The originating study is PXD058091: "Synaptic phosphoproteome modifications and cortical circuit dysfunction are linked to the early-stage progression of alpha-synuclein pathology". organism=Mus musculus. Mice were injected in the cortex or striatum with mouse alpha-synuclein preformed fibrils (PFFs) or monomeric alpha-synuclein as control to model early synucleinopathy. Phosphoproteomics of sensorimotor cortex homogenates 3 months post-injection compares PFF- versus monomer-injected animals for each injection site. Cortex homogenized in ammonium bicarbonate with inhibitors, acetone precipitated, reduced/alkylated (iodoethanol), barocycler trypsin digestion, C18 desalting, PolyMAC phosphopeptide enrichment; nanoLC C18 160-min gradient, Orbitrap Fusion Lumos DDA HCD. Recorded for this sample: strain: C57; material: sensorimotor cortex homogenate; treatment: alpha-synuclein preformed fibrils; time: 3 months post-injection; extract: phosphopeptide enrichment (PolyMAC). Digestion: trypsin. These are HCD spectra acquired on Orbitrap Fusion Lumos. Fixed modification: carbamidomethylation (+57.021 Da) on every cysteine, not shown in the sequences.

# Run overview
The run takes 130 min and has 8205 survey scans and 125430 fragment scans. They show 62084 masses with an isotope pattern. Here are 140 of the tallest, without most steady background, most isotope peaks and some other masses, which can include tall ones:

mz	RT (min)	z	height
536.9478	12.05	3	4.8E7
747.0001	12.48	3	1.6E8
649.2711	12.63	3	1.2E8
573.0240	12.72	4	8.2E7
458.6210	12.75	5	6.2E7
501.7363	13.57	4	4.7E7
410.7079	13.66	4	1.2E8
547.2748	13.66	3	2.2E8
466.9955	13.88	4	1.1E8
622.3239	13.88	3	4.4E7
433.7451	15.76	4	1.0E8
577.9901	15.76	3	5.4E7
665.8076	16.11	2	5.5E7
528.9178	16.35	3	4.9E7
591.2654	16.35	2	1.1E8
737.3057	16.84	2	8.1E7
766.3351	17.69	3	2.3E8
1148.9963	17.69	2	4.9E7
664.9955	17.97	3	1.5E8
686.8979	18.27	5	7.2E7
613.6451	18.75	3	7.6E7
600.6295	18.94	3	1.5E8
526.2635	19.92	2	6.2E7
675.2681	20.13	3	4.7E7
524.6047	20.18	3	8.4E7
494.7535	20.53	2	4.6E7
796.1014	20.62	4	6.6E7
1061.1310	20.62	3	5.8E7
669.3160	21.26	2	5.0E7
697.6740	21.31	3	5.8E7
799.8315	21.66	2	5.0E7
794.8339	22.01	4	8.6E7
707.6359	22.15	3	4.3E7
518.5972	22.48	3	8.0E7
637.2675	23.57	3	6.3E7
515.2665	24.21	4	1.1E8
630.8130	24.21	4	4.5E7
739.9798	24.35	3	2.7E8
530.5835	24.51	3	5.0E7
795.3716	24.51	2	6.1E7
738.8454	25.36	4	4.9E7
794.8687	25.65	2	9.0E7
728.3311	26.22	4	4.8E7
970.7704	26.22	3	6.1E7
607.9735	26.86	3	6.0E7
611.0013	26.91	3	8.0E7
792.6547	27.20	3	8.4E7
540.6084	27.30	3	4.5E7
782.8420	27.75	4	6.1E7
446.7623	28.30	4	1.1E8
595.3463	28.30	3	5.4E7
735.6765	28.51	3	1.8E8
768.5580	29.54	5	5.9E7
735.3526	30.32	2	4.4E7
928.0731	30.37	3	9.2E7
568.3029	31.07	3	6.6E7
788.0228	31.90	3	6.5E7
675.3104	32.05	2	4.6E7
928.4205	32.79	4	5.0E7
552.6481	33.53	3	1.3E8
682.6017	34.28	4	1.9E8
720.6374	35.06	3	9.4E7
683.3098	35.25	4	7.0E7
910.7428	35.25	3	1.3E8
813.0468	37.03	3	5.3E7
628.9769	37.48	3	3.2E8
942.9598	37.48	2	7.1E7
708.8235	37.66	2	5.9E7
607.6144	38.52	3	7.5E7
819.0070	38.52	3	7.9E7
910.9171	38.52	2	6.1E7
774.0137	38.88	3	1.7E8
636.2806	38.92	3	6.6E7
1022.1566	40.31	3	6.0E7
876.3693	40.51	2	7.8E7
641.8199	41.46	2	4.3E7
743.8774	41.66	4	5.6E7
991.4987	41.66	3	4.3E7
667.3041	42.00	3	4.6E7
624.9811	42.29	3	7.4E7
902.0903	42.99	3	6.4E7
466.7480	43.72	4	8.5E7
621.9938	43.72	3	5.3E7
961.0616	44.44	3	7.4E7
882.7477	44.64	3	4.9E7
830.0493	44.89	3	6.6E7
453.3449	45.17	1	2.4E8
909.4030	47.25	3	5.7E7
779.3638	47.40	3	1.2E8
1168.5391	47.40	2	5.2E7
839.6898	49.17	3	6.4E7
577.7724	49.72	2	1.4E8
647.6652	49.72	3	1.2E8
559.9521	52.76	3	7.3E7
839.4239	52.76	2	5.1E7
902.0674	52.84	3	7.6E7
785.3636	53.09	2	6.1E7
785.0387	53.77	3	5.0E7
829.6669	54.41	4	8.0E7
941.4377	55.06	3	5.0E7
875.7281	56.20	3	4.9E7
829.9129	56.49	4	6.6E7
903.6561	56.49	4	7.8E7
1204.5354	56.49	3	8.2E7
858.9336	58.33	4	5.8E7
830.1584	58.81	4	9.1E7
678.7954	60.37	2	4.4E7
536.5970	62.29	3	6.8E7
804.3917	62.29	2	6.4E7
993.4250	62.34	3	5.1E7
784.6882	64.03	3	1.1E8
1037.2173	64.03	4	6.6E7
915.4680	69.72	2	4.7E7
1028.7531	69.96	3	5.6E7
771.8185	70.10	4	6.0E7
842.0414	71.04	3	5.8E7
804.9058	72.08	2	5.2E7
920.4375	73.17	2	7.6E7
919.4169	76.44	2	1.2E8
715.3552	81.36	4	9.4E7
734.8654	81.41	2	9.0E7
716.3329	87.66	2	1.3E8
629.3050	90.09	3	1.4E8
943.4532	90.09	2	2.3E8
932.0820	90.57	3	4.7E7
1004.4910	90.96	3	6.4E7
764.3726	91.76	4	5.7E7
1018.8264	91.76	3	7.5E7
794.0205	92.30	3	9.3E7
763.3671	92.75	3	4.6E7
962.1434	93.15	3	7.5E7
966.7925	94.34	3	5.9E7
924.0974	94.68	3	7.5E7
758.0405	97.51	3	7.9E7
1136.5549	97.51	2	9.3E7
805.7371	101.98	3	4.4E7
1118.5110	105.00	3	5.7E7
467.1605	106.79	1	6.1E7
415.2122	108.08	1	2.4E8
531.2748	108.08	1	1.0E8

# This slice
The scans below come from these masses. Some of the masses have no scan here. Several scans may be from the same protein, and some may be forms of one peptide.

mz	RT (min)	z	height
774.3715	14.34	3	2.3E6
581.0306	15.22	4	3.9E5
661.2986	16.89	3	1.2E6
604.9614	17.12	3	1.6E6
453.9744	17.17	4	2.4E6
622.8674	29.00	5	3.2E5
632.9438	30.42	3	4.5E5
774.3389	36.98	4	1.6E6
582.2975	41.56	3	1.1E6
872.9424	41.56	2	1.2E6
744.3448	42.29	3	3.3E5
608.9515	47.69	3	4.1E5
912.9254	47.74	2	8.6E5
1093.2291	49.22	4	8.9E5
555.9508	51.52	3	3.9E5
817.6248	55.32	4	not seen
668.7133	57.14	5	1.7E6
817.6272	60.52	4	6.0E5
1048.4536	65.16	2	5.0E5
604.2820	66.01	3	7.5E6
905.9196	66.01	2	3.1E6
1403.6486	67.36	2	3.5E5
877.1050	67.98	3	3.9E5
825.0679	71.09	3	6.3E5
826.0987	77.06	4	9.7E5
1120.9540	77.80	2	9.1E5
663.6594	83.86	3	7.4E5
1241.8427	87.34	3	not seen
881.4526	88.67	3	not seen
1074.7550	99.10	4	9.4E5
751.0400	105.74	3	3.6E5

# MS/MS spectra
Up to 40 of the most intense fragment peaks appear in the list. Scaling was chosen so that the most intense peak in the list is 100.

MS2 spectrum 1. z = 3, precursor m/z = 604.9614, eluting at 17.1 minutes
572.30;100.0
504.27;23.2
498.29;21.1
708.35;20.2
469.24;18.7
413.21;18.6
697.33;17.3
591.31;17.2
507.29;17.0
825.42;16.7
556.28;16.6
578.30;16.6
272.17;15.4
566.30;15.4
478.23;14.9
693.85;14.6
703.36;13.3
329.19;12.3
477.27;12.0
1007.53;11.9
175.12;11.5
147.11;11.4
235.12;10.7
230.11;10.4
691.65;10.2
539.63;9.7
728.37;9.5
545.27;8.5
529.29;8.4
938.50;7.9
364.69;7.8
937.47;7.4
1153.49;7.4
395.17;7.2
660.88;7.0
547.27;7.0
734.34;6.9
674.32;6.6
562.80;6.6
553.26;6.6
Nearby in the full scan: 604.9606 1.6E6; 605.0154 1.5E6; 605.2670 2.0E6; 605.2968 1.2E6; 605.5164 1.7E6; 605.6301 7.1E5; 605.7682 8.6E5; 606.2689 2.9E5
Possible peptides: {"(+42.01)-SHQGKKS(+79.97)IPHITSDR": "90%"}
Source protein: Dihydropyrimidinase-related protein 1 (Crmp1, P97427)
Peak annotations: 175.12: y1, 235.12: internal-PH, 364.69: y6++, 395.17: b3, 413.21: y7++, 478.23: y4, 504.27: y9-H3PO4++, 562.80: b10-H3PO4++, 572.30: prec-H3PO4+++, 591.31: y5, 660.88: y12-H3PO4++, 728.37: y6, 825.42: y7, 938.50: y8, 1007.53: y9-H3PO4

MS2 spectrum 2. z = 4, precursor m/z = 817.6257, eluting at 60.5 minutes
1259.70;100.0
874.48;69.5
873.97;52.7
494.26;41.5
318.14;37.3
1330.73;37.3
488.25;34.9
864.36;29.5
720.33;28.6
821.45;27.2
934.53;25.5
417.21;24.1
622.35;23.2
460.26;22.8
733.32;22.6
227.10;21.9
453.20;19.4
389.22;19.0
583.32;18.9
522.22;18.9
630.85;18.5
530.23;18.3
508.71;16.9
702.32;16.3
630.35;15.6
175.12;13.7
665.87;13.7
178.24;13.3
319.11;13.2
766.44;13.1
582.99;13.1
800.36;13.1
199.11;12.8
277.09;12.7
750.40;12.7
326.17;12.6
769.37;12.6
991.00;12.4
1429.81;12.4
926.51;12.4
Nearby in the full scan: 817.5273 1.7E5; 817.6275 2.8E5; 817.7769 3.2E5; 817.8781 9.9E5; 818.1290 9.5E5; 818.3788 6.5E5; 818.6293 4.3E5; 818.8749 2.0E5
Possible peptides: {"M(+15.99)EGKGDVMSTACGT(+79.97)PGYVAPEVLAQKPYSK": "50%", "M(+15.99)EGKGDVMS(+79.97)TACGTPGYVAPEVLAQKPYSK": "25%", "M(+15.99)EGKGDVMST(+79.97)ACGTPGYVAPEVLAQKPYSK": "15%"}
Source protein: Calcium/calmodulin-dependent protein kinase type 1D (Camk1d, Q8BW96)
Peak annotations under the best match: 199.11: y3++, 227.10: internal-PE, 277.09: b2, 318.14: internal-PGY, 326.17: internal-PEV, 389.22: internal-KPY, 417.21: internal-PGYV, 488.25: internal-PGYVA, 494.26: y4, 582.99: y16+++, 583.32: y16+++ iso1, 622.35: y5, 630.35: y11++, 630.85: y11++ iso1, 665.87: y12++, 733.32: b7, 750.40: y6, 800.36: b8-CH4SO, 821.45: y7, 864.36: b8, 873.97: y16++, 874.48: y16++ iso1, 934.53: y8, 1259.70: y11, 1330.73: y12, 1429.81: y13

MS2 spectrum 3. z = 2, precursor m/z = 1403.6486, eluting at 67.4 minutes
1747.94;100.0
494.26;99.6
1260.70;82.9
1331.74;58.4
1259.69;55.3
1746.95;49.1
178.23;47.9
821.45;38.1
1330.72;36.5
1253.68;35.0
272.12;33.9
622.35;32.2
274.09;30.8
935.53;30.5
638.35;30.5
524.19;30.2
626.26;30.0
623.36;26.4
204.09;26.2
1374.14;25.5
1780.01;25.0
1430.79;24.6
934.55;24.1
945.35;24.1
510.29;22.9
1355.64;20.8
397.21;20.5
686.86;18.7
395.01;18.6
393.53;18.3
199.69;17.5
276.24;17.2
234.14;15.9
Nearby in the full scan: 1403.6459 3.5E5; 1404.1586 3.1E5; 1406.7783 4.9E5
Possible peptides: {"GDVMSTACGT(+79.97)PGYVAPEVLAQKPYSK": "40%", "GDVMS(+79.97)TACGTPGYVAPEVLAQKPYSK": "30%", "GDVMST(+79.97)ACGTPGYVAPEVLAQKPYSK": "15%"}
Source protein: Calcium/calmodulin-dependent protein kinase type 1D (Camk1d, Q8BW96)
Peak annotations under the best match: 234.14: y2, 272.12: b3, 397.21: y3, 494.26: y4, 510.29: internal-PEVLA, 622.35: y5, 638.35: internal-PEVLAQ, 821.45: y7, 934.55: y8, 1259.69: y11, 1260.70: y11 iso1, 1330.72: y12, 1746.95: y16, 1747.94: y16 iso1

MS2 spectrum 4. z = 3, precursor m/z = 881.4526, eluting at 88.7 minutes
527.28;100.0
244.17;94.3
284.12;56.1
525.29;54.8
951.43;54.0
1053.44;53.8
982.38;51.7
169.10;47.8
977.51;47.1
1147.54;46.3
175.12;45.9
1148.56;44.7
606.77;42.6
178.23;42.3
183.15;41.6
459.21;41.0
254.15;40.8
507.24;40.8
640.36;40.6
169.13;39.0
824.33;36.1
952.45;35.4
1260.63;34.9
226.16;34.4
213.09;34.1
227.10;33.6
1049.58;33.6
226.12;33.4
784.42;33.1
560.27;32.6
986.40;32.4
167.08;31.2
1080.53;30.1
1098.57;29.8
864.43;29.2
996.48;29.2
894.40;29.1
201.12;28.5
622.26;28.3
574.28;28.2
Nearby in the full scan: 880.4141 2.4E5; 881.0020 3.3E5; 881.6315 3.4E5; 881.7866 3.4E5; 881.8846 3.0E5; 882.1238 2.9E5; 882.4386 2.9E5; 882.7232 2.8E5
Possible peptides: {"IARLS(+79.97)SGEGPVLANVSELELPADPK": "45%", "IARLSS(+79.97)GEGPVLANVSELELPADPK": "45%"}
Source protein: Fibroblast growth factor receptor 3 (Fgfr3, Q61851)
Peak annotations under the best match: 226.16: y2-H2O, 244.17: y2, 254.15: internal-GPV, 284.12: internal-EGP, 525.29: b11-H3PO4++, 527.28: y5, 574.28: b11++, 640.36: y6, 894.40: b8, 951.43: b9, 1049.58: b11-H3PO4, 1098.57: y10, 1147.54: b11, 1260.63: b12

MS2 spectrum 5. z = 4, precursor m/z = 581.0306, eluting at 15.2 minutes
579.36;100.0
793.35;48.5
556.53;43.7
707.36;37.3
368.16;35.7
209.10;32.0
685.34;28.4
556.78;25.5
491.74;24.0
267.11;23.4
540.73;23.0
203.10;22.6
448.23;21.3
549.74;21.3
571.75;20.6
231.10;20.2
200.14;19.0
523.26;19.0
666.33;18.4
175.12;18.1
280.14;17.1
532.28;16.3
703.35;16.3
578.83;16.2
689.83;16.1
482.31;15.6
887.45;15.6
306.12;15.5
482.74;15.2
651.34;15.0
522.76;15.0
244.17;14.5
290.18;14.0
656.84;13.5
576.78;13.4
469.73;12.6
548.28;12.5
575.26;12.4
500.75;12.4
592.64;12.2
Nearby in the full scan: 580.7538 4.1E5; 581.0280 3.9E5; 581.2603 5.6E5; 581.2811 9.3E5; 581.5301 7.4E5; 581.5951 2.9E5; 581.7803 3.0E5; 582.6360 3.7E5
Possible peptides: {"HAAPAPSAKS(+79.97)S(+79.97)PSKHQPPPIR": "45%", "HAAPAPS(+79.97)AKSS(+79.97)PSKHQPPPIR": "25%", "HAAPAPS(+79.97)AKS(+79.97)SPSKHQPPPIR": "10%", "HAAPAPSAKSS(+79.97)PS(+79.97)KHQPPPIR": "5%"}
Source protein: Dihydropyrimidinase-related protein 1 (Crmp1, P97427)
Peak annotations under the best match: 175.12: y1, 209.10: b2, 280.14: b3, 290.18: y5++, 448.23: b5, 482.31: y4, 556.53: prec-H3PO4++++, 556.78: prec-H3PO4++++ iso1, 576.78: prec-NH3++++, 578.83: y10++, 579.36: y5, 685.34: b8-H2O, 703.35: b8

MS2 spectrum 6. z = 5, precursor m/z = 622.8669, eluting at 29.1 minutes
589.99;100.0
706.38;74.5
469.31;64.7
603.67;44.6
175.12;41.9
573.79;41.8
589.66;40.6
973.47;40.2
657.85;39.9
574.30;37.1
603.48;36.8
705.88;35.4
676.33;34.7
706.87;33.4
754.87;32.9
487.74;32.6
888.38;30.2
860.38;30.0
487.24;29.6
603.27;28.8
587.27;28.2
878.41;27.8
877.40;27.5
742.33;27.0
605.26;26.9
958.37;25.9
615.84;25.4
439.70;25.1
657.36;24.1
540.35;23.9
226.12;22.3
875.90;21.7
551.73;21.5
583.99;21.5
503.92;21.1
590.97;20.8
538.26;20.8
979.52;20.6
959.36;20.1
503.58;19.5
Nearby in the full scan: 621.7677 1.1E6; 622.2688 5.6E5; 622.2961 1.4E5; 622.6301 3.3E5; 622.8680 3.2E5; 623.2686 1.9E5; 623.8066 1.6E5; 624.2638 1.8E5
Possible peptides: {"M(+15.99)KLDHELS(+79.97)LDRESEAGTGSSEHEDGER": "25%", "M(+15.99)KLDHELSLDRES(+79.97)EAGTGSSEHEDGER": "20%", "M(+15.99)KLDHELSLDRESEAGT(+79.97)GSSEHEDGER": "10%"}
Source protein: DmX-like protein 2 (Dmxl2, Q8BPN8), if the peptide is right
Peak annotations under the best match: 175.12: y1, 551.73: y10++, 603.27: prec-H3PO4^5, 603.48: prec-H3PO4^5 iso1, 605.26: y5, 742.33: y6, 958.37: y8

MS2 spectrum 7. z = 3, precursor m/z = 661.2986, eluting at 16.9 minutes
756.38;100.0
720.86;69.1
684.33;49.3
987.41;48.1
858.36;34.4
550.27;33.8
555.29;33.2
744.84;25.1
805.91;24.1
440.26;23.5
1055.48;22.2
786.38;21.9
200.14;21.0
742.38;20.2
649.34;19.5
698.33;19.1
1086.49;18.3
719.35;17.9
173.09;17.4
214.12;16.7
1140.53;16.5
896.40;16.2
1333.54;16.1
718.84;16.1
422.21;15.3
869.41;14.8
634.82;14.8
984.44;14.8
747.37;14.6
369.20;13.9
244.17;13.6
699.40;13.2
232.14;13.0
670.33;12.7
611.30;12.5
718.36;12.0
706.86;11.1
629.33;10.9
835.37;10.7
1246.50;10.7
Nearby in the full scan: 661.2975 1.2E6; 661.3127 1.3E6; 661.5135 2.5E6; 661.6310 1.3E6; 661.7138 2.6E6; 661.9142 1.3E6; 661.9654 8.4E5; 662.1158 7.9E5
Possible peptides: {"HGNIQVSCVECSNQHGR": "99%"}
Source protein: DmX-like protein 2 (Dmxl2, Q8BPN8)
Peak annotations: 232.14: y2, 369.20: y3, 422.21: b4, 550.27: b5, 611.30: y5, 649.34: b6, 698.33: y6, 718.36: b7-H2O, 719.35: b7-NH3, 858.36: y7, 896.40: b8, 987.41: y8, 1246.50: y10, 1333.54: y11

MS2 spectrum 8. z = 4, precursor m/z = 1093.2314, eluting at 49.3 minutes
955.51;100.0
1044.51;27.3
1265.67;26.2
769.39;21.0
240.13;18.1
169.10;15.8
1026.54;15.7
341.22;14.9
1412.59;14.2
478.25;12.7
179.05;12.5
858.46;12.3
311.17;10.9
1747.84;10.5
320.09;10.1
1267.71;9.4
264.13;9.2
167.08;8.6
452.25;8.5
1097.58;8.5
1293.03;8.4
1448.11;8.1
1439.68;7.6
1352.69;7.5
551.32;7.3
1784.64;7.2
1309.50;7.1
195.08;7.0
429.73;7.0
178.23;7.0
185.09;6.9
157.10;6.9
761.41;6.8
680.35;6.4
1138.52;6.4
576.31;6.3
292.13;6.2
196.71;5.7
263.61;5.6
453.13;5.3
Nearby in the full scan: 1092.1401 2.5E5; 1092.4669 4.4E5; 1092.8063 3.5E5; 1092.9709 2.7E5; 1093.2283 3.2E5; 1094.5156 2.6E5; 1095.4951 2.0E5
Possible peptides: {"VKLDDDSEEDEESRECQESTSSVANPS(+79.97)PAAAPPSVAVEEK picked at isotope +1": "10%", "VKLDDDSEEDEESRECQESTSS(+79.97)VANPSPAAAPPSVAVEEK picked at isotope +1": "10%", "VKLDDDS(+79.97)EEDEESRECQESTSSVANPSPAAAPPSVAVEEK picked at isotope +1": "10%", "VKLDDDSEEDEESRECQES(+79.97)TSSVANPSPAAAPPSVAVEEK picked at isotope +1": "10%"}
Source protein: Splicing factor, suppressor of white-apricot homolog (Sfswap, Q3USH5), if the peptide is right
Peak annotations under the best match: 240.13: internal-PAA, 311.17: internal-PAAA, 429.73: y8++, 452.25: internal-PPSVA, 478.25: y9++, 551.32: internal-PPSVAV, 576.31: y12-NH3++, 761.41: y7, 858.46: y8, 955.51: y9, 1026.54: y10, 1097.58: y11, 1265.67: y13

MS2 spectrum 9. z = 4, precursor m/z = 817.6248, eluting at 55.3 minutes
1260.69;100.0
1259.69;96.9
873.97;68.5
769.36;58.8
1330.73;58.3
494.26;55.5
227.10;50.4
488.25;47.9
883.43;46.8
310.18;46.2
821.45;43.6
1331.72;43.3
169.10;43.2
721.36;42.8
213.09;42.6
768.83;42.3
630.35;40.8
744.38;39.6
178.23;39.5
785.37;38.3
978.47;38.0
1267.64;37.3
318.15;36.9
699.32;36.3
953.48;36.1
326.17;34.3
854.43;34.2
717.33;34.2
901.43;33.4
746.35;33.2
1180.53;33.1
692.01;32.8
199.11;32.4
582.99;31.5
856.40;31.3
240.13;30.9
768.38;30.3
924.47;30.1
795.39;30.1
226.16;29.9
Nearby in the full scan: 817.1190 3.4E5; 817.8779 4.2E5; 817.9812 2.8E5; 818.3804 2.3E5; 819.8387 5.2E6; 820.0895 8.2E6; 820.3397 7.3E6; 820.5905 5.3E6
Possible peptides: {"MEGKGDVM(+15.99)STACGT(+79.97)PGYVAPEVLAQKPYSK": "25%", "MEGKGDVM(+15.99)S(+79.97)TACGTPGYVAPEVLAQKPYSK": "20%", "MEGKGDVM(+15.99)ST(+79.97)ACGTPGYVAPEVLAQKPYSK": "15%"}
Source protein: Calcium/calmodulin-dependent protein kinase type 1D (Camk1d, Q8BW96), if the peptide is right
Peak annotations under the best match: 199.11: y3++, 318.15: internal-PGY, 326.17: internal-PEV, 488.25: internal-PGYVA, 494.26: y4, 582.99: y16+++, 630.35: y11++, 699.32: b7-H2O, 717.33: b7, 821.45: y7, 873.97: y16++, 1259.69: y11, 1260.69: y11 iso1, 1330.73: y12

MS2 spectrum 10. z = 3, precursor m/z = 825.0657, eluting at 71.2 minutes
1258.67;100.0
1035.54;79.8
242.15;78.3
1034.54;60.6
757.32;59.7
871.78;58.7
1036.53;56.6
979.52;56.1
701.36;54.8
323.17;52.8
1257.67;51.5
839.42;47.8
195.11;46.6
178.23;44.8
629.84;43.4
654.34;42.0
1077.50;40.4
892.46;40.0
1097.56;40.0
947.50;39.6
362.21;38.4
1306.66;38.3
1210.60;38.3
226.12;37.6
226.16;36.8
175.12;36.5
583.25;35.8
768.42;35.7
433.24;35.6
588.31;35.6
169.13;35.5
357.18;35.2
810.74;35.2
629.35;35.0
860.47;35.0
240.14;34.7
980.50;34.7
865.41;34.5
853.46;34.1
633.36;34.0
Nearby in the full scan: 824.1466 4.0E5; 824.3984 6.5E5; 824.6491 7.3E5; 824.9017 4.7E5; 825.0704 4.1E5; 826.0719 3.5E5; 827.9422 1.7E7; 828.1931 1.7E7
Possible peptides: {"LQLGSSLDSSNAS(+79.97)VSSNLSLASQK": "35%", "LQLGS(+79.97)SLDSSNASVSSNLSLASQK": "15%", "LQLGSS(+79.97)LDSSNASVSSNLSLASQK": "15%", "LQLGSSLDSS(+79.97)NASVSSNLSLASQK": "10%"}
Source protein: Calcium/calmodulin-dependent protein kinase type 1D (Camk1d, Q8BW96), if the peptide is right
Peak annotations under the best match: 242.15: b2, 362.21: y3, 433.24: y4, 633.36: y6, 860.47: y8, 947.50: y9, 1034.54: y10

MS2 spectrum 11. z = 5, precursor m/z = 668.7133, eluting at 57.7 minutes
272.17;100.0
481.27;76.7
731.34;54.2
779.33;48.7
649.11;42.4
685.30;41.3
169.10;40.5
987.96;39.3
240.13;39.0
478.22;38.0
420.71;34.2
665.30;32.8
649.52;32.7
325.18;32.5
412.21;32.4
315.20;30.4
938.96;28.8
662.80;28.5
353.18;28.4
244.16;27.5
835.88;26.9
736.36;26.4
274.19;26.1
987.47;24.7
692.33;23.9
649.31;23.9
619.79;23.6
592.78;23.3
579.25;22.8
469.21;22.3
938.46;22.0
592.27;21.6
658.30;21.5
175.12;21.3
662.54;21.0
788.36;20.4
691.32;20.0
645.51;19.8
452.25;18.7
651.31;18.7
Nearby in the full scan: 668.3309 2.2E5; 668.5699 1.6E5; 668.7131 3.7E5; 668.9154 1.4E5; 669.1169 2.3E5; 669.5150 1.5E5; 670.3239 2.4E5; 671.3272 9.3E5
Possible peptides: {"RPFTNDHSLDEGMGLVHSNTATEHIPS(+79.97)PAK picked at isotope +1": "90%"}
Source protein: Hydroxymethylglutaryl-coenzyme A synthase C-terminal domain-containing protein (Hmgcs1, Q3UJQ2)
Peak annotations: 315.20: y3, 469.21: b8-H2O++, 478.22: b8++, 481.27: y5-H3PO4, 579.25: y5, 592.27: b10++, 592.78: b10++ iso1, 665.30: b18+++, 685.30: b12++, 692.33: y6, 731.34: b6, 736.36: y14-H3PO4++, 779.33: b14++, 835.88: b15++

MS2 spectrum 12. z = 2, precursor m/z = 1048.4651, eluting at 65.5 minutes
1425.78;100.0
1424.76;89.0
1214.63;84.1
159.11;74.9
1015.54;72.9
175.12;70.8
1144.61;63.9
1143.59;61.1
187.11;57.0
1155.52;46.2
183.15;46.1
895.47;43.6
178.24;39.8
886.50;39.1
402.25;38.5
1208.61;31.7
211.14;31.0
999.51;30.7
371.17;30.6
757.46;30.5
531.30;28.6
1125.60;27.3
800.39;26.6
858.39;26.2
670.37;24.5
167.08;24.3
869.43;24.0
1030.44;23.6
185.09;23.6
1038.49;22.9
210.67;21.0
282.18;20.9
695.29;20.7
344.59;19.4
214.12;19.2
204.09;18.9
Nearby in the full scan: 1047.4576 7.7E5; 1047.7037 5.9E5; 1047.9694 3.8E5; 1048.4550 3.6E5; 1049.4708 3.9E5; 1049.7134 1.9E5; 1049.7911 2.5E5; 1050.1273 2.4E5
Possible peptides: {"QSDT(+79.97)CPLAQEEILEINR": "55%", "QS(+79.97)DTCPLAQEEILEINR": "35%"}
Source protein: Voltage-gated potassium channel KCNC1 (Kcnc1, P15388)
Peak annotations under the best match: 175.12: y1, 282.18: internal-PLA, 371.17: internal-CPL, 402.25: y3, 531.30: y4, 757.46: y6, 886.50: y7, 1015.54: y8, 1125.60: y9-H2O, 1143.59: y9, 1214.63: y10, 1424.76: y12, 1425.78: y12 iso1

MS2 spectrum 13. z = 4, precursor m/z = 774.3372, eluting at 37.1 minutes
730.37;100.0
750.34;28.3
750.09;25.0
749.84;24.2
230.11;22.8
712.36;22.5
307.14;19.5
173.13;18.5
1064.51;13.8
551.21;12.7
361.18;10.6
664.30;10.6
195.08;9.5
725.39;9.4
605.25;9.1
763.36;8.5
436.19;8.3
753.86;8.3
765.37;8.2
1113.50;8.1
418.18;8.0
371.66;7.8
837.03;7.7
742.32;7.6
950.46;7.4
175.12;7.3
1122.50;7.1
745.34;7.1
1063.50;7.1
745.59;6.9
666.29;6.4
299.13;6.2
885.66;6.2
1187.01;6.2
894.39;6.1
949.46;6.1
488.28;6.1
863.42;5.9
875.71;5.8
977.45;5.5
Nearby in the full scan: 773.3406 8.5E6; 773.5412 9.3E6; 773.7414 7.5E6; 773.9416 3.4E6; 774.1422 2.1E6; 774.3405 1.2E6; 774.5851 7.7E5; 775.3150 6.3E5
Possible peptides: {"MKLDHELSLDRES(+79.97)EAGTGSSEHEDGER": "15%", "MKLDHELS(+79.97)LDRESEAGTGSSEHEDGER": "15%", "MKLDHELSLDRESEAGTGS(+79.97)SEHEDGER": "10%", "MKLDHELSLDRESEAGTGSS(+79.97)EHEDGER": "10%"}
Source protein: DmX-like protein 2 (Dmxl2, Q8BPN8), if the peptide is right
Peak annotations under the best match: 175.12: y1, 361.18: y3, 371.66: y6++, 436.19: y7++, 605.25: y5, 742.32: y6, 749.84: prec-H3PO4++++, 750.09: prec-H3PO4++++ iso1, 750.34: prec-H3PO4++++ iso2, 1063.50: b20-H3PO4++

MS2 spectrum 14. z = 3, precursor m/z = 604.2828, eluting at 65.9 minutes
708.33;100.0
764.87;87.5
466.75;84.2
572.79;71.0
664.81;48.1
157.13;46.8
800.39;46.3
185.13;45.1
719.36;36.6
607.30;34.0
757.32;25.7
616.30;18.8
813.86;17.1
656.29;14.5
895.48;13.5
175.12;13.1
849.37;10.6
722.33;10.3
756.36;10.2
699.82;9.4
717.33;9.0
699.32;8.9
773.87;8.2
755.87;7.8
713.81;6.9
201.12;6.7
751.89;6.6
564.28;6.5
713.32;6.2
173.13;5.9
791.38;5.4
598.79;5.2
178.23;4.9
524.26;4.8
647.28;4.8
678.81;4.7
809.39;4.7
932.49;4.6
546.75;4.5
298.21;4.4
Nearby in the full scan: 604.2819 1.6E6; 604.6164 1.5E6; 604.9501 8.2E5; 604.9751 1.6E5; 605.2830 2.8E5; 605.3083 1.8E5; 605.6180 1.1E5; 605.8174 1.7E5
Possible peptides: {"LALSDS(+79.97)PDGRPGGFWR": "99%"}
Source protein: Voltage-gated potassium channel KCNC1 (Kcnc1, P15388)
Peak annotations: 157.13: a2, 173.13: internal-LS-CO, 175.12: y1, 185.13: b2, 201.12: internal-LS, 298.21: b3, 466.75: y8++, 524.26: y9++, 546.75: b10++, 564.28: y10-NH3++, 572.79: y10++, 607.30: y11-H3PO4++, 647.28: y11-H2O++, 656.29: y11++, 664.81: y12-H3PO4++, 708.33: y13-H3PO4++, 719.36: y6, 757.32: y13++, 764.87: y14-H3PO4++, 800.39: y15-H3PO4++, 813.86: y14++, 849.37: y15++, 932.49: y8

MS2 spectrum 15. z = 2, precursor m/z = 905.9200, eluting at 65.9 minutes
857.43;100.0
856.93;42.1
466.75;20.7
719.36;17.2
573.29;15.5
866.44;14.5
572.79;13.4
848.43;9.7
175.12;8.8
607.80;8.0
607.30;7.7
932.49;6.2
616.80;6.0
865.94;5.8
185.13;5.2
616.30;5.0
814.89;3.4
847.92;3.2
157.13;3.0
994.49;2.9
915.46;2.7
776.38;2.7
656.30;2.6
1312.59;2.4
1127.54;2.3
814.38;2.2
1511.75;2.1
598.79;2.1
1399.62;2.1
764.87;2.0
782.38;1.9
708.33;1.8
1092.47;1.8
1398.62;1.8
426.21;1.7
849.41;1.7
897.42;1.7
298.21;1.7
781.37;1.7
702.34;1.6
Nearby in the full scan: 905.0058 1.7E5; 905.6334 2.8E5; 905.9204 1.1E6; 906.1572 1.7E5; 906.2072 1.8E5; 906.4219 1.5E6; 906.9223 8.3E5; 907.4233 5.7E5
Same neutral mass as scan 14, in a different charge state and at about the same time. Shared peaks include that scan's b2, b3, y1, y6, y8, y8++ and y10++.
Possible peptides: {"LALSDS(+79.97)PDGRPGGFWR": "85%", "LALS(+79.97)DSPDGRPGGFWR": "5%"}
Source protein: Voltage-gated potassium channel KCNC1 (Kcnc1, P15388)
Peak annotations under the best match: 157.13: a2, 175.12: y1, 185.13: b2, 298.21: b3, 426.21: internal-PDGR, 466.75: y8++, 572.79: y10++, 573.29: y10++ iso1, 607.30: y11-H3PO4++, 607.80: y11-H3PO4++ iso1, 702.34: y6-NH3, 708.33: y13-H3PO4++, 719.36: y6, 764.87: y14-H3PO4++, 781.37: b8-H3PO4, 856.93: prec-H3PO4++, 915.46: y8-NH3, 932.49: y8, 994.49: b10-H3PO4, 1092.47: b10, 1127.54: y10-NH3

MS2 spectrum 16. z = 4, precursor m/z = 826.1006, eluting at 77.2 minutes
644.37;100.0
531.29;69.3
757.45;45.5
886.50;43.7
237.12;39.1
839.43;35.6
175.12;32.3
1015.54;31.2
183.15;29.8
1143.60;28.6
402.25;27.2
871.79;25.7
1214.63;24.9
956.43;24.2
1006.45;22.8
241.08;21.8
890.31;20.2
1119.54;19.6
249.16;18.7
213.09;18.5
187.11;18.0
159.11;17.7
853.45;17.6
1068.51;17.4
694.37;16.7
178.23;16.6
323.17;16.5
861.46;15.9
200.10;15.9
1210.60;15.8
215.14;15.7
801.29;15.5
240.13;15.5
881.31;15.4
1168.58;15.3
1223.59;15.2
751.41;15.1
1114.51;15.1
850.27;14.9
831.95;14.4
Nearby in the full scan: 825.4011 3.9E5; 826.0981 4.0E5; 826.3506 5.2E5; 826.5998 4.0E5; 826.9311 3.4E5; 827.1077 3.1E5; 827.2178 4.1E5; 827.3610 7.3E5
Possible peptides: {"SVVNS(+79.97)PHHS(+79.97)TQS(+79.97)DTCPLAQEEILEINR": "20%", "SVVNS(+79.97)PHHST(+79.97)QS(+79.97)DTCPLAQEEILEINR": "10%", "SVVNS(+79.97)PHHS(+79.97)T(+79.97)QSDTCPLAQEEILEINR": "10%", "SVVNS(+79.97)PHHSTQS(+79.97)DT(+79.97)CPLAQEEILEINR": "10%"}
Source protein: Voltage-gated potassium channel KCNC1 (Kcnc1, P15388), if the peptide is right
Peak annotations under the best match: 159.11: a2, 175.12: y1, 187.11: b2, 200.10: internal-AQ, 402.25: y3, 531.29: y4, 644.37: y5, 757.45: y6, 886.50: y7, 890.31: b15-H3PO4++, 1015.54: y8, 1143.60: y9, 1214.63: y10

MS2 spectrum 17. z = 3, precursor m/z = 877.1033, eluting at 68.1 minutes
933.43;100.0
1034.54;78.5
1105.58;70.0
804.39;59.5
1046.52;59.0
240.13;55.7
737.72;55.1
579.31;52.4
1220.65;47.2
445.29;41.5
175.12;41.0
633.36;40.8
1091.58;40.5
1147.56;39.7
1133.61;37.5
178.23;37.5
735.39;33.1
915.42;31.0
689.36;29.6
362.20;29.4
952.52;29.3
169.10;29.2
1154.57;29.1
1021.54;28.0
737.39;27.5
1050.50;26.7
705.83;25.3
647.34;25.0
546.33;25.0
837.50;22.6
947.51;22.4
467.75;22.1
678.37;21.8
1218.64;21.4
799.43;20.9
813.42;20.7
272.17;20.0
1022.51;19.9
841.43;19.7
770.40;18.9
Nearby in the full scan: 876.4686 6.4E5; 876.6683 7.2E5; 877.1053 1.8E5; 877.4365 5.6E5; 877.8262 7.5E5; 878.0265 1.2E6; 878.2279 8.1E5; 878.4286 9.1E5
Possible peptides: {"RLQLGS(+79.97)SLDSSNASVSSNLSLASQK": "50%", "RLQLGSS(+79.97)LDSSNASVSSNLSLASQK": "35%"}
Source protein: Calcium/calmodulin-dependent protein kinase type 1D (Camk1d, Q8BW96)
Peak annotations under the best match: 362.20: y3, 546.33: y5, 633.36: y6, 804.39: b7-H2O, 837.50: b8-H3PO4, 933.43: b18-H2O++, 947.51: y9, 952.52: b9-H3PO4, 1034.54: y10, 1050.50: b9, 1133.61: y11, 1220.65: y12

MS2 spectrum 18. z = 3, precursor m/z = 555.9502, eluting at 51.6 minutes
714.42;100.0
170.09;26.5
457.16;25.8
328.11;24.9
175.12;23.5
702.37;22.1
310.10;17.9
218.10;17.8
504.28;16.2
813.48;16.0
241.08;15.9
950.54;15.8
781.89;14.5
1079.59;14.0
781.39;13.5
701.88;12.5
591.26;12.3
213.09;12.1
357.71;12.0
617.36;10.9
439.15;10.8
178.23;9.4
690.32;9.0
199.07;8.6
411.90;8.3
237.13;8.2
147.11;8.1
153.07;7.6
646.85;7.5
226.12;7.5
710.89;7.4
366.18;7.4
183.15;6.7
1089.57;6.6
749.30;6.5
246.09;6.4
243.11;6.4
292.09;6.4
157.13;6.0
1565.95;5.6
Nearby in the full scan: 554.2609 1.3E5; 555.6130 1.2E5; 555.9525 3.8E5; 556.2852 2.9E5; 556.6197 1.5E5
Possible peptides: {"NMQNVEHVPLTLDR": "99%"}
Source protein: Proteasome subunit beta type-1 (Psmb1, O09061)
Peak annotations: 175.12: y1, 218.10: a2, 237.13: internal-HV, 243.11: internal-QN, 246.09: b2, 357.71: y6++, 366.18: internal-VEH, 504.28: y4, 617.36: y5, 646.85: y11++, 701.88: y12-H2O++, 702.37: y12-NH3++, 714.42: y6, 813.48: y7, 950.54: y8, 1079.59: y9

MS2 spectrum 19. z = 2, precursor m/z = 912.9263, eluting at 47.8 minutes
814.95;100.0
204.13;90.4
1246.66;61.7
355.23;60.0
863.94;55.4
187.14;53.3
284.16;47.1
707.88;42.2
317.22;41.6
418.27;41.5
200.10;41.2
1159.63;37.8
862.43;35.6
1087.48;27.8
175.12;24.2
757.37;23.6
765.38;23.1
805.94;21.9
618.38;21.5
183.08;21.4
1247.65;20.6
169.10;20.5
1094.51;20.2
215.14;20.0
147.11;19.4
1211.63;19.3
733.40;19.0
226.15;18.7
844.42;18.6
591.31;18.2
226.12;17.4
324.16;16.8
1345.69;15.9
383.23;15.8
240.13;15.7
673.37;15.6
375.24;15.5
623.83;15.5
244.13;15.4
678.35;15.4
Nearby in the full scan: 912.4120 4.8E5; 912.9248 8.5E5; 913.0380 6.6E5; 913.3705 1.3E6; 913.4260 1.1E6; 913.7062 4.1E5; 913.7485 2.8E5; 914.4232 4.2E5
Possible peptides: {"TIS(+79.97)VSGS(+79.97)TAKDTVTIGK": "50%", "TIS(+79.97)VSGST(+79.97)AKDTVTIGK": "40%"}
Source protein: DmX-like protein 2 (Dmxl2, Q8BPN8)
Peak annotations under the best match: 147.11: y1, 187.14: a2, 204.13: y2, 215.14: b2, 244.13: internal-KD, 284.16: b3-H3PO4, 317.22: y3, 383.23: b4-H3PO4, 418.27: y4, 618.38: y6, 623.83: y13-H3PO4++, 673.37: y14-H3PO4++, 863.94: prec-H3PO4++, 1159.63: y12-H3PO4, 1246.66: y13-H3PO4

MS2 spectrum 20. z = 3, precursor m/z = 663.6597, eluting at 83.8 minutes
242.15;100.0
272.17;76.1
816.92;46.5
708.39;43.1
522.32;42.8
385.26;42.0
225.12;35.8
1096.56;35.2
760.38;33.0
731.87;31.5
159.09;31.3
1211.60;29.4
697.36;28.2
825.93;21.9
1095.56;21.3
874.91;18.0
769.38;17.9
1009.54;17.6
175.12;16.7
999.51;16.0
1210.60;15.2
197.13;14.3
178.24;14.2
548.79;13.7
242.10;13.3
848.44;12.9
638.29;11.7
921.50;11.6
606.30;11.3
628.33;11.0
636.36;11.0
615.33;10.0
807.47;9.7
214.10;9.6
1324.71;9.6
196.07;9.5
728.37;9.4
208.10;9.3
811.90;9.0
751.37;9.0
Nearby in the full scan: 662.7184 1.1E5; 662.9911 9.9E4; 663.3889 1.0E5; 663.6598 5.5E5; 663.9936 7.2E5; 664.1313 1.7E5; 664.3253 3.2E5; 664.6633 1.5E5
Possible peptides: {"LQLGS(+79.97)SLDSSNVWHLPR": "60%", "LQLGSS(+79.97)LDSSNVWHLPR": "40%"}
Source protein: a variant or close relative of Calcium/calmodulin-dependent protein kinase type 1D (Camk1d, Q8BW96)
Peak annotations under the best match: 159.09: Imm-W, 175.12: y1, 225.12: b2-NH3, 242.15: b2, 272.17: y2, 385.26: y3, 522.32: y4, 697.36: y12-NH3++, 708.39: y5, 807.47: y6, 921.50: y7, 1095.56: y9, 1210.60: y10

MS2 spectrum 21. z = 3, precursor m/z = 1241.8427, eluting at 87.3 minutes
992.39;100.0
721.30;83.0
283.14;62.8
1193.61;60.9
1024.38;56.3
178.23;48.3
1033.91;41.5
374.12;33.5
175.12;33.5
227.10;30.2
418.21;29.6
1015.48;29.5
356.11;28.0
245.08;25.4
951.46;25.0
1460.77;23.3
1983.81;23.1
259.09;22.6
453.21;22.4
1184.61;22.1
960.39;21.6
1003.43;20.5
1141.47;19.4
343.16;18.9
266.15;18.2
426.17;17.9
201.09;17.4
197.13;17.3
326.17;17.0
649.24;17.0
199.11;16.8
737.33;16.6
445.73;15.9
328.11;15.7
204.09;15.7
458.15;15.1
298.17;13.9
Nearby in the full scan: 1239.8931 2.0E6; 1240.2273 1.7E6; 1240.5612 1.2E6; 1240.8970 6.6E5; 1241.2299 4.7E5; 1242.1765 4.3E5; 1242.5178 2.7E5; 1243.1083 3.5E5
Possible peptides: {"YFDEEFTAQTITIT(+79.97)PPEKYDDDGMDGMDNER": "55%"}
Source protein: RAC-gamma serine/threonine-protein kinase (Akt3, Q9WUA6), if the peptide is right
Peak annotations: 175.12: y1, 199.11: internal-PE-CO, 227.10: internal-PE, 245.08: internal-DE, 259.09: internal-EE, 283.14: a2, 356.11: internal-DEE-H2O, 374.12: internal-DEE, 418.21: y3, 426.17: b3, 721.30: y6, 992.39: y17++, 1024.38: y9, 1033.91: y18-H3PO4++

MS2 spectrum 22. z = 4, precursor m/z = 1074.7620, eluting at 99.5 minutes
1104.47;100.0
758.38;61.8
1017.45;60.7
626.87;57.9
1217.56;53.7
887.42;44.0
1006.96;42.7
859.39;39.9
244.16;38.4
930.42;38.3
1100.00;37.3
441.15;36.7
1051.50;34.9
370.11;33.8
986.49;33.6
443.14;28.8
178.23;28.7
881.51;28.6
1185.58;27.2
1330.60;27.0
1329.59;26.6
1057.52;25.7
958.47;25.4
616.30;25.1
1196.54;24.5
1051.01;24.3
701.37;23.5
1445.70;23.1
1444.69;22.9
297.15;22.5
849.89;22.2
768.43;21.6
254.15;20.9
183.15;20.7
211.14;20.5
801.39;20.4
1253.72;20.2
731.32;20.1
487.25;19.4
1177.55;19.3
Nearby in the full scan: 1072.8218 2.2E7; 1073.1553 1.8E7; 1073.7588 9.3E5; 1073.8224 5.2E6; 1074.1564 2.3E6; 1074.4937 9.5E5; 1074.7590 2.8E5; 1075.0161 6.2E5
Possible peptides: {"LRTESIEEHAT(+79.97)PNSAPAQWPGVSSLINLLSSAQDEDQPK": "35%", "LRTES(+79.97)IEEHATPNSAPAQWPGVSSLINLLSSAQDEDQPK": "30%", "LRTESIEEHATPNS(+79.97)APAQWPGVSSLINLLSSAQDEDQPK": "10%", "LRT(+79.97)ESIEEHATPNSAPAQWPGVSSLINLLSSAQDEDQPK": "10%"}
Source protein: DmX-like protein 2 (Dmxl2, Q8BPN8)
Peak annotations under the best match: 244.16: y2, 254.15: internal-PGV, 297.15: internal-PAQ, 487.25: y4, 616.30: y5, 731.32: y6, 849.89: b15-H2O++, 859.39: y7, 930.42: y8, 958.47: b8, 1006.96: b18++, 1017.45: y9, 1051.01: b19-H3PO4++, 1051.50: b19-H3PO4++ iso1, 1100.00: b19++, 1104.47: y10, 1217.56: y11, 1329.59: b11-H2O, 1330.60: b11-H2O iso1, 1444.69: y13, 1445.70: y13 iso1

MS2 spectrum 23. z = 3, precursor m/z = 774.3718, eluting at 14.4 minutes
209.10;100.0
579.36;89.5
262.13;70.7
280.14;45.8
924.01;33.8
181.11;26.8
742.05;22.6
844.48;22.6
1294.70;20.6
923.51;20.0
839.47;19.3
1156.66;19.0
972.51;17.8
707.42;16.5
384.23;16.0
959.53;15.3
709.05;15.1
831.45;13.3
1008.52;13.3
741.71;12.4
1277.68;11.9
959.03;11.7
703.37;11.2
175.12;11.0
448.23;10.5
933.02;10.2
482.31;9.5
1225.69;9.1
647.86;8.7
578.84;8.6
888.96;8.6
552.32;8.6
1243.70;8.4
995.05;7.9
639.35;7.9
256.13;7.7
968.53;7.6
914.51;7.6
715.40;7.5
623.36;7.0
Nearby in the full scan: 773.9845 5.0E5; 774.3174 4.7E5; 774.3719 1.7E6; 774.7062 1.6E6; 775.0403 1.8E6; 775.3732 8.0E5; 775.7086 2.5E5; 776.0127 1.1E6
Possible peptides: {"HAAPAPSAKS(+79.97)S(+79.97)PSKHQPPPIR": "55%", "HAAPAPS(+79.97)AKSS(+79.97)PSKHQPPPIR": "25%", "HAAPAPS(+79.97)AKS(+79.97)SPSKHQPPPIR": "15%"}
Source protein: Dihydropyrimidinase-related protein 1 (Crmp1, P97427)
Peak annotations under the best match: 175.12: y1, 181.11: a2, 209.10: b2, 256.13: internal-APS, 262.13: b3-H2O, 280.14: b3, 384.23: internal-PSAK, 448.23: b5, 482.31: y4, 552.32: internal-PAPSAK, 578.84: y10++, 579.36: y5, 707.42: y6, 741.71: prec-H3PO4+++, 742.05: prec-H3PO4+++ iso1, 831.45: b9, 844.48: y7, 972.51: y18-H3PO4++, 1156.66: y10, 1225.69: y11-H3PO4

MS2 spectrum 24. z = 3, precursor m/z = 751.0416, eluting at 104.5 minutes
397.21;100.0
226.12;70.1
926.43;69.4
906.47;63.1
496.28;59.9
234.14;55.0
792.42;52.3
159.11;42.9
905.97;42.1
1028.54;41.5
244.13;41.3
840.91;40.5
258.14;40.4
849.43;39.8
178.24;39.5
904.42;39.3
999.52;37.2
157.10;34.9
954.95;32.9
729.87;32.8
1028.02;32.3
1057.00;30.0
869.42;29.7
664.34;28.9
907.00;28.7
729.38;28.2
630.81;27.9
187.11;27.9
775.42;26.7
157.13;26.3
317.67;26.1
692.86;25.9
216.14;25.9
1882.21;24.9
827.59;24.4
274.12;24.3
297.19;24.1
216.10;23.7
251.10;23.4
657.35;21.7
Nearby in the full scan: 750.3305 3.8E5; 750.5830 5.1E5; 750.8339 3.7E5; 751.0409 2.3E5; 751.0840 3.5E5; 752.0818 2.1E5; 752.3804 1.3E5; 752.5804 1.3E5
Possible peptides: {"VGSVLDSRVS(+79.97)VDSNLFVYSK": "50%", "VGSVLDSRVSVDS(+79.97)NLFVYSK": "20%", "VGSVLDS(+79.97)RVSVDSNLFVYSK": "20%"}
Source protein: DmX-like protein 2 (Dmxl2, Q8BPN8)
Peak annotations under the best match: 157.10: b2, 216.14: a3, 226.12: b3-H2O, 234.14: y2, 244.13: b3, 397.21: y3, 496.28: y4, 840.91: y14++, 849.43: y15-H3PO4++, 869.42: b16-H2O++, 905.97: y16-H3PO4++, 906.47: y16-H3PO4++ iso1, 954.95: y16++

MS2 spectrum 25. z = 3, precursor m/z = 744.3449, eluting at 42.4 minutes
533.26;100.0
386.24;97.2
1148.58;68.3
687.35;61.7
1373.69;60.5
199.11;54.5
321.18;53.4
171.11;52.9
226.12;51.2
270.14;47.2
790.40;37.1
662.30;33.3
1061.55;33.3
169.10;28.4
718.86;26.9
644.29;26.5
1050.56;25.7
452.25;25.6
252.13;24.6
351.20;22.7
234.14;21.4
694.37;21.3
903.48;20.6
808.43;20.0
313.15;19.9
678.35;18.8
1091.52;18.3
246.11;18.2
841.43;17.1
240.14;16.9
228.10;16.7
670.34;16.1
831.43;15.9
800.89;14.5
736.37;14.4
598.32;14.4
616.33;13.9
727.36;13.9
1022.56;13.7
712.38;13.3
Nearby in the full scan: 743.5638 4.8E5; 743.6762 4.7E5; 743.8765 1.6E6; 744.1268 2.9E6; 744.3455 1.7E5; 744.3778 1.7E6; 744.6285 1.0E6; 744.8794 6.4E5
Possible peptides: unassigned

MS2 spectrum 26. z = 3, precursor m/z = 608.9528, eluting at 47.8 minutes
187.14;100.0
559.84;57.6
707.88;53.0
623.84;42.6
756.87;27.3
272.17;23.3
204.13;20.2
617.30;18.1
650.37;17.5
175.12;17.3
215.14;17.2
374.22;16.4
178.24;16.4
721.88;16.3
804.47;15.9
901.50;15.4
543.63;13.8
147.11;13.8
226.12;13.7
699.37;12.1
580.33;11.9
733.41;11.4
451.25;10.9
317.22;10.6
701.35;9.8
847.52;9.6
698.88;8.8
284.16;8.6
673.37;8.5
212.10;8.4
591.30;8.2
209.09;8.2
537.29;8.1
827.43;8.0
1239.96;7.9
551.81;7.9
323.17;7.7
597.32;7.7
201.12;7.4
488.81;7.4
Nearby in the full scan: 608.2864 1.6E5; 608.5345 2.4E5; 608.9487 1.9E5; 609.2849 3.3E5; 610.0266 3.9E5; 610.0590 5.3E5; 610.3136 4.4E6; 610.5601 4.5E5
Possible peptides: {"TIS(+79.97)VSGS(+79.97)TAKDTVTIGK": "55%", "TIS(+79.97)VSGST(+79.97)AKDTVTIGK": "35%"}
Source protein: DmX-like protein 2 (Dmxl2, Q8BPN8)
Peak annotations under the best match: 147.11: y1, 187.14: a2, 201.12: y4-NH3++, 204.13: y2, 215.14: b2, 284.16: b3-H3PO4, 317.22: y3, 551.81: y11-H3PO4++, 580.33: y12-H3PO4++, 623.84: y13-H3PO4++, 673.37: y14-H3PO4++, 733.41: y7, 756.87: y15-H3PO4++

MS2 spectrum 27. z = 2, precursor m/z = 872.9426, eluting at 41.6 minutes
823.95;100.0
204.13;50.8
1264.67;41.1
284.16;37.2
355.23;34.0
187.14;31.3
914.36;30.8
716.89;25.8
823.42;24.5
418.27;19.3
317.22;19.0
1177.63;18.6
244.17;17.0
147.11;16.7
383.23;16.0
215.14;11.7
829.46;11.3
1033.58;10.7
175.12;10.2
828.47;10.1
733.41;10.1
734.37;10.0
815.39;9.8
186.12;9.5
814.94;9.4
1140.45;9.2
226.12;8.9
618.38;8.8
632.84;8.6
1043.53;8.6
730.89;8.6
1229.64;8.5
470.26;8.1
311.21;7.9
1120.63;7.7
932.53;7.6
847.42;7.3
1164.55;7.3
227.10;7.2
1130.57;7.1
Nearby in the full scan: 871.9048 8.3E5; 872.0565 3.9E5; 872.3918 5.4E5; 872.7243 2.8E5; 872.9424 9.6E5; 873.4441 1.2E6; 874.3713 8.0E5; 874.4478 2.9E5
Possible peptides: {"TIS(+79.97)VSGSTAKDTVTIGK": "99%"}
Source protein: DmX-like protein 2 (Dmxl2, Q8BPN8)
Peak annotations: 147.11: y1, 186.12: y2-H2O, 187.14: a2, 204.13: y2, 215.14: b2, 284.16: b3-H3PO4, 317.22: y3, 383.23: b4-H3PO4, 418.27: y4, 470.26: b5-H3PO4, 618.38: y6, 632.84: y13++, 716.89: y15-H3PO4++, 733.41: y7, 823.95: prec-H3PO4++, 932.53: y9, 1033.58: y10, 1120.63: y11, 1130.57: b12-H3PO4, 1177.63: y12, 1229.64: b13-H3PO4, 1264.67: y13

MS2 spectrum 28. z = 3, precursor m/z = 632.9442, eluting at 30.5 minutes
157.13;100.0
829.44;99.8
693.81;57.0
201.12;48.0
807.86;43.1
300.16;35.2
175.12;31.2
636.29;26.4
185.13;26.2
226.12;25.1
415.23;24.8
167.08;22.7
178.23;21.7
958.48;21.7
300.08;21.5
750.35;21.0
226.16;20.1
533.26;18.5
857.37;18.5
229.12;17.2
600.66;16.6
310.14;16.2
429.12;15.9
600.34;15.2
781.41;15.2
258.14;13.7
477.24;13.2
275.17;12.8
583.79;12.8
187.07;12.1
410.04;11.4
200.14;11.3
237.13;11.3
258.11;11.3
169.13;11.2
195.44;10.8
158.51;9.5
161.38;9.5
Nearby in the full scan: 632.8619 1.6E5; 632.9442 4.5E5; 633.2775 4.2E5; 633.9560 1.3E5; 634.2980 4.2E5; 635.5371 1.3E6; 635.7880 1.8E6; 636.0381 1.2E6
Possible peptides: {"ALDIDS(+79.97)DEEPEAKEQK": "90%"}
Source protein: Rho guanine nucleotide exchange factor 26 (Arhgef26, D3YYY8)
Peak annotations: 157.13: a2, 185.13: b2, 200.14: internal-AK, 201.12: internal-LD-CO, 229.12: internal-LD, 258.11: internal-EQ, 258.14: y2-NH3, 275.17: y2, 300.16: b3, 415.23: y7++, 636.29: y11-H3PO4++, 693.81: y12-H3PO4++, 750.35: y13-H3PO4++, 807.86: y14-H3PO4++, 829.44: y7, 958.48: y8

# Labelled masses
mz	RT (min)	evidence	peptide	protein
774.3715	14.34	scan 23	HAAPAPSAKS(+79.97)S(+79.97)PSKHQPPPIR (site uncertain)	Crmp1
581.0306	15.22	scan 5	HAAPAPSAKS(+79.97)S(+79.97)PSKHQPPPIR (site uncertain)	Crmp1
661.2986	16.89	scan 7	HGNIQVSCVECSNQHGR	Dmxl2
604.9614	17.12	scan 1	(+42.01)-SHQGKKS(+79.97)IPHITSDR	Crmp1
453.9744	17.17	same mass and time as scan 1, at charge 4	(+42.01)-SHQGKKS(+79.97)IPHITSDR	Crmp1
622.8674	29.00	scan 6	M(+15.99)KLDHELS(+79.97)LDRESEAGTGSSEHEDGER (only a guess)	Dmxl2, if the peptide is right
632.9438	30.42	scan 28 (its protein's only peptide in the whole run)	ALDIDS(+79.97)DEEPEAKEQK	Arhgef26 (rests on one peptide)
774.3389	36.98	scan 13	MKLDHELSLDRES(+79.97)EAGTGSSEHEDGER (only a guess)	Dmxl2, if the peptide is right
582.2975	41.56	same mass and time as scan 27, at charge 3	TIS(+79.97)VSGSTAKDTVTIGK	Dmxl2
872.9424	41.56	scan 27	TIS(+79.97)VSGSTAKDTVTIGK	Dmxl2
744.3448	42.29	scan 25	unassigned	-
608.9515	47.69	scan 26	TIS(+79.97)VSGS(+79.97)TAKDTVTIGK (site uncertain)	Dmxl2
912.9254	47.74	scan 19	TIS(+79.97)VSGS(+79.97)TAKDTVTIGK (site uncertain)	Dmxl2
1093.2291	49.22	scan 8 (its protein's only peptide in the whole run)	VKLDDDSEEDEESRECQESTSSVANPS(+79.97)PAAAPPSVAVEEK picked at isotope +1 (only a guess)	Sfswap, if the peptide is right (rests on one peptide)
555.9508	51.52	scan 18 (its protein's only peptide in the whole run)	NMQNVEHVPLTLDR	Psmb1 (rests on one peptide)
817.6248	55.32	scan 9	MEGKGDVM(+15.99)STACGT(+79.97)PGYVAPEVLAQKPYSK (only a guess)	Camk1d, if the peptide is right
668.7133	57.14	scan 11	RPFTNDHSLDEGMGLVHSNTATEHIPS(+79.97)PAK picked at isotope +1	Hmgcs1
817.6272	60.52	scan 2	M(+15.99)EGKGDVMSTACGT(+79.97)PGYVAPEVLAQKPYSK (site uncertain)	Camk1d
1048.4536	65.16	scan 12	QSDT(+79.97)CPLAQEEILEINR (site uncertain)	Kcnc1
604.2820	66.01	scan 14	LALSDS(+79.97)PDGRPGGFWR	Kcnc1
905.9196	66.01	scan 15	LALSDS(+79.97)PDGRPGGFWR (site uncertain)	Kcnc1
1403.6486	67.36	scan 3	GDVMSTACGT(+79.97)PGYVAPEVLAQKPYSK (site uncertain)	Camk1d
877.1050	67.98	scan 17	RLQLGS(+79.97)SLDSSNASVSSNLSLASQK (site uncertain)	Camk1d
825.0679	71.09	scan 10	LQLGSSLDSSNAS(+79.97)VSSNLSLASQK (only a guess)	Camk1d, if the peptide is right
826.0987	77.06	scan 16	SVVNS(+79.97)PHHS(+79.97)TQS(+79.97)DTCPLAQEEILEINR (only a guess)	Kcnc1, if the peptide is right
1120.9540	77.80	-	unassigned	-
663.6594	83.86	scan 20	LQLGS(+79.97)SLDSSNVWHLPR (site uncertain)	a variant or close relative of Camk1d
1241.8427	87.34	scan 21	YFDEEFTAQTITIT(+79.97)PPEKYDDDGMDGMDNER (uncertain)	Akt3, if the peptide is right
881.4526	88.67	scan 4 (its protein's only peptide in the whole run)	IARLS(+79.97)SGEGPVLANVSELELPADPK (site uncertain)	Fgfr3 (rests on one peptide)
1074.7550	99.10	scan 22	LRTESIEEHAT(+79.97)PNSAPAQWPGVSSLINLLSSAQDEDQPK (site uncertain)	Dmxl2
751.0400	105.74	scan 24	VGSVLDSRVS(+79.97)VDSNLFVYSK (site uncertain)	Dmxl2

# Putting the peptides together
- Scans 1, 5 and 23: 2 peptides of Dihydropyrimidinase-related protein 1 (Crmp1, P97427). These scans cover residues 2-16 and 512-532 of its 572 residues.
- Scans 2, 3, 17 and 20: 4 peptides of Calcium/calmodulin-dependent protein kinase type 1D (Camk1d, Q8BW96) or of its close relatives. Scans 9 and 10 may belong here too.
- Scans 7, 19, 22, 24, 26 and 27: 4 peptides of DmX-like protein 2 (Dmxl2, Q8BPN8). These scans cover residues 55-71, 1132-1151, 1397-1413 and 2296-2334 of its 3032 residues. Scans 6 and 13 may belong here too.
- Scans 12, 14 and 15: 2 peptides of Voltage-gated potassium channel KCNC1 (Kcnc1, P15388). These scans cover residues 155-170 and 484-500 of its 511 residues. Scan 16 may belong here too.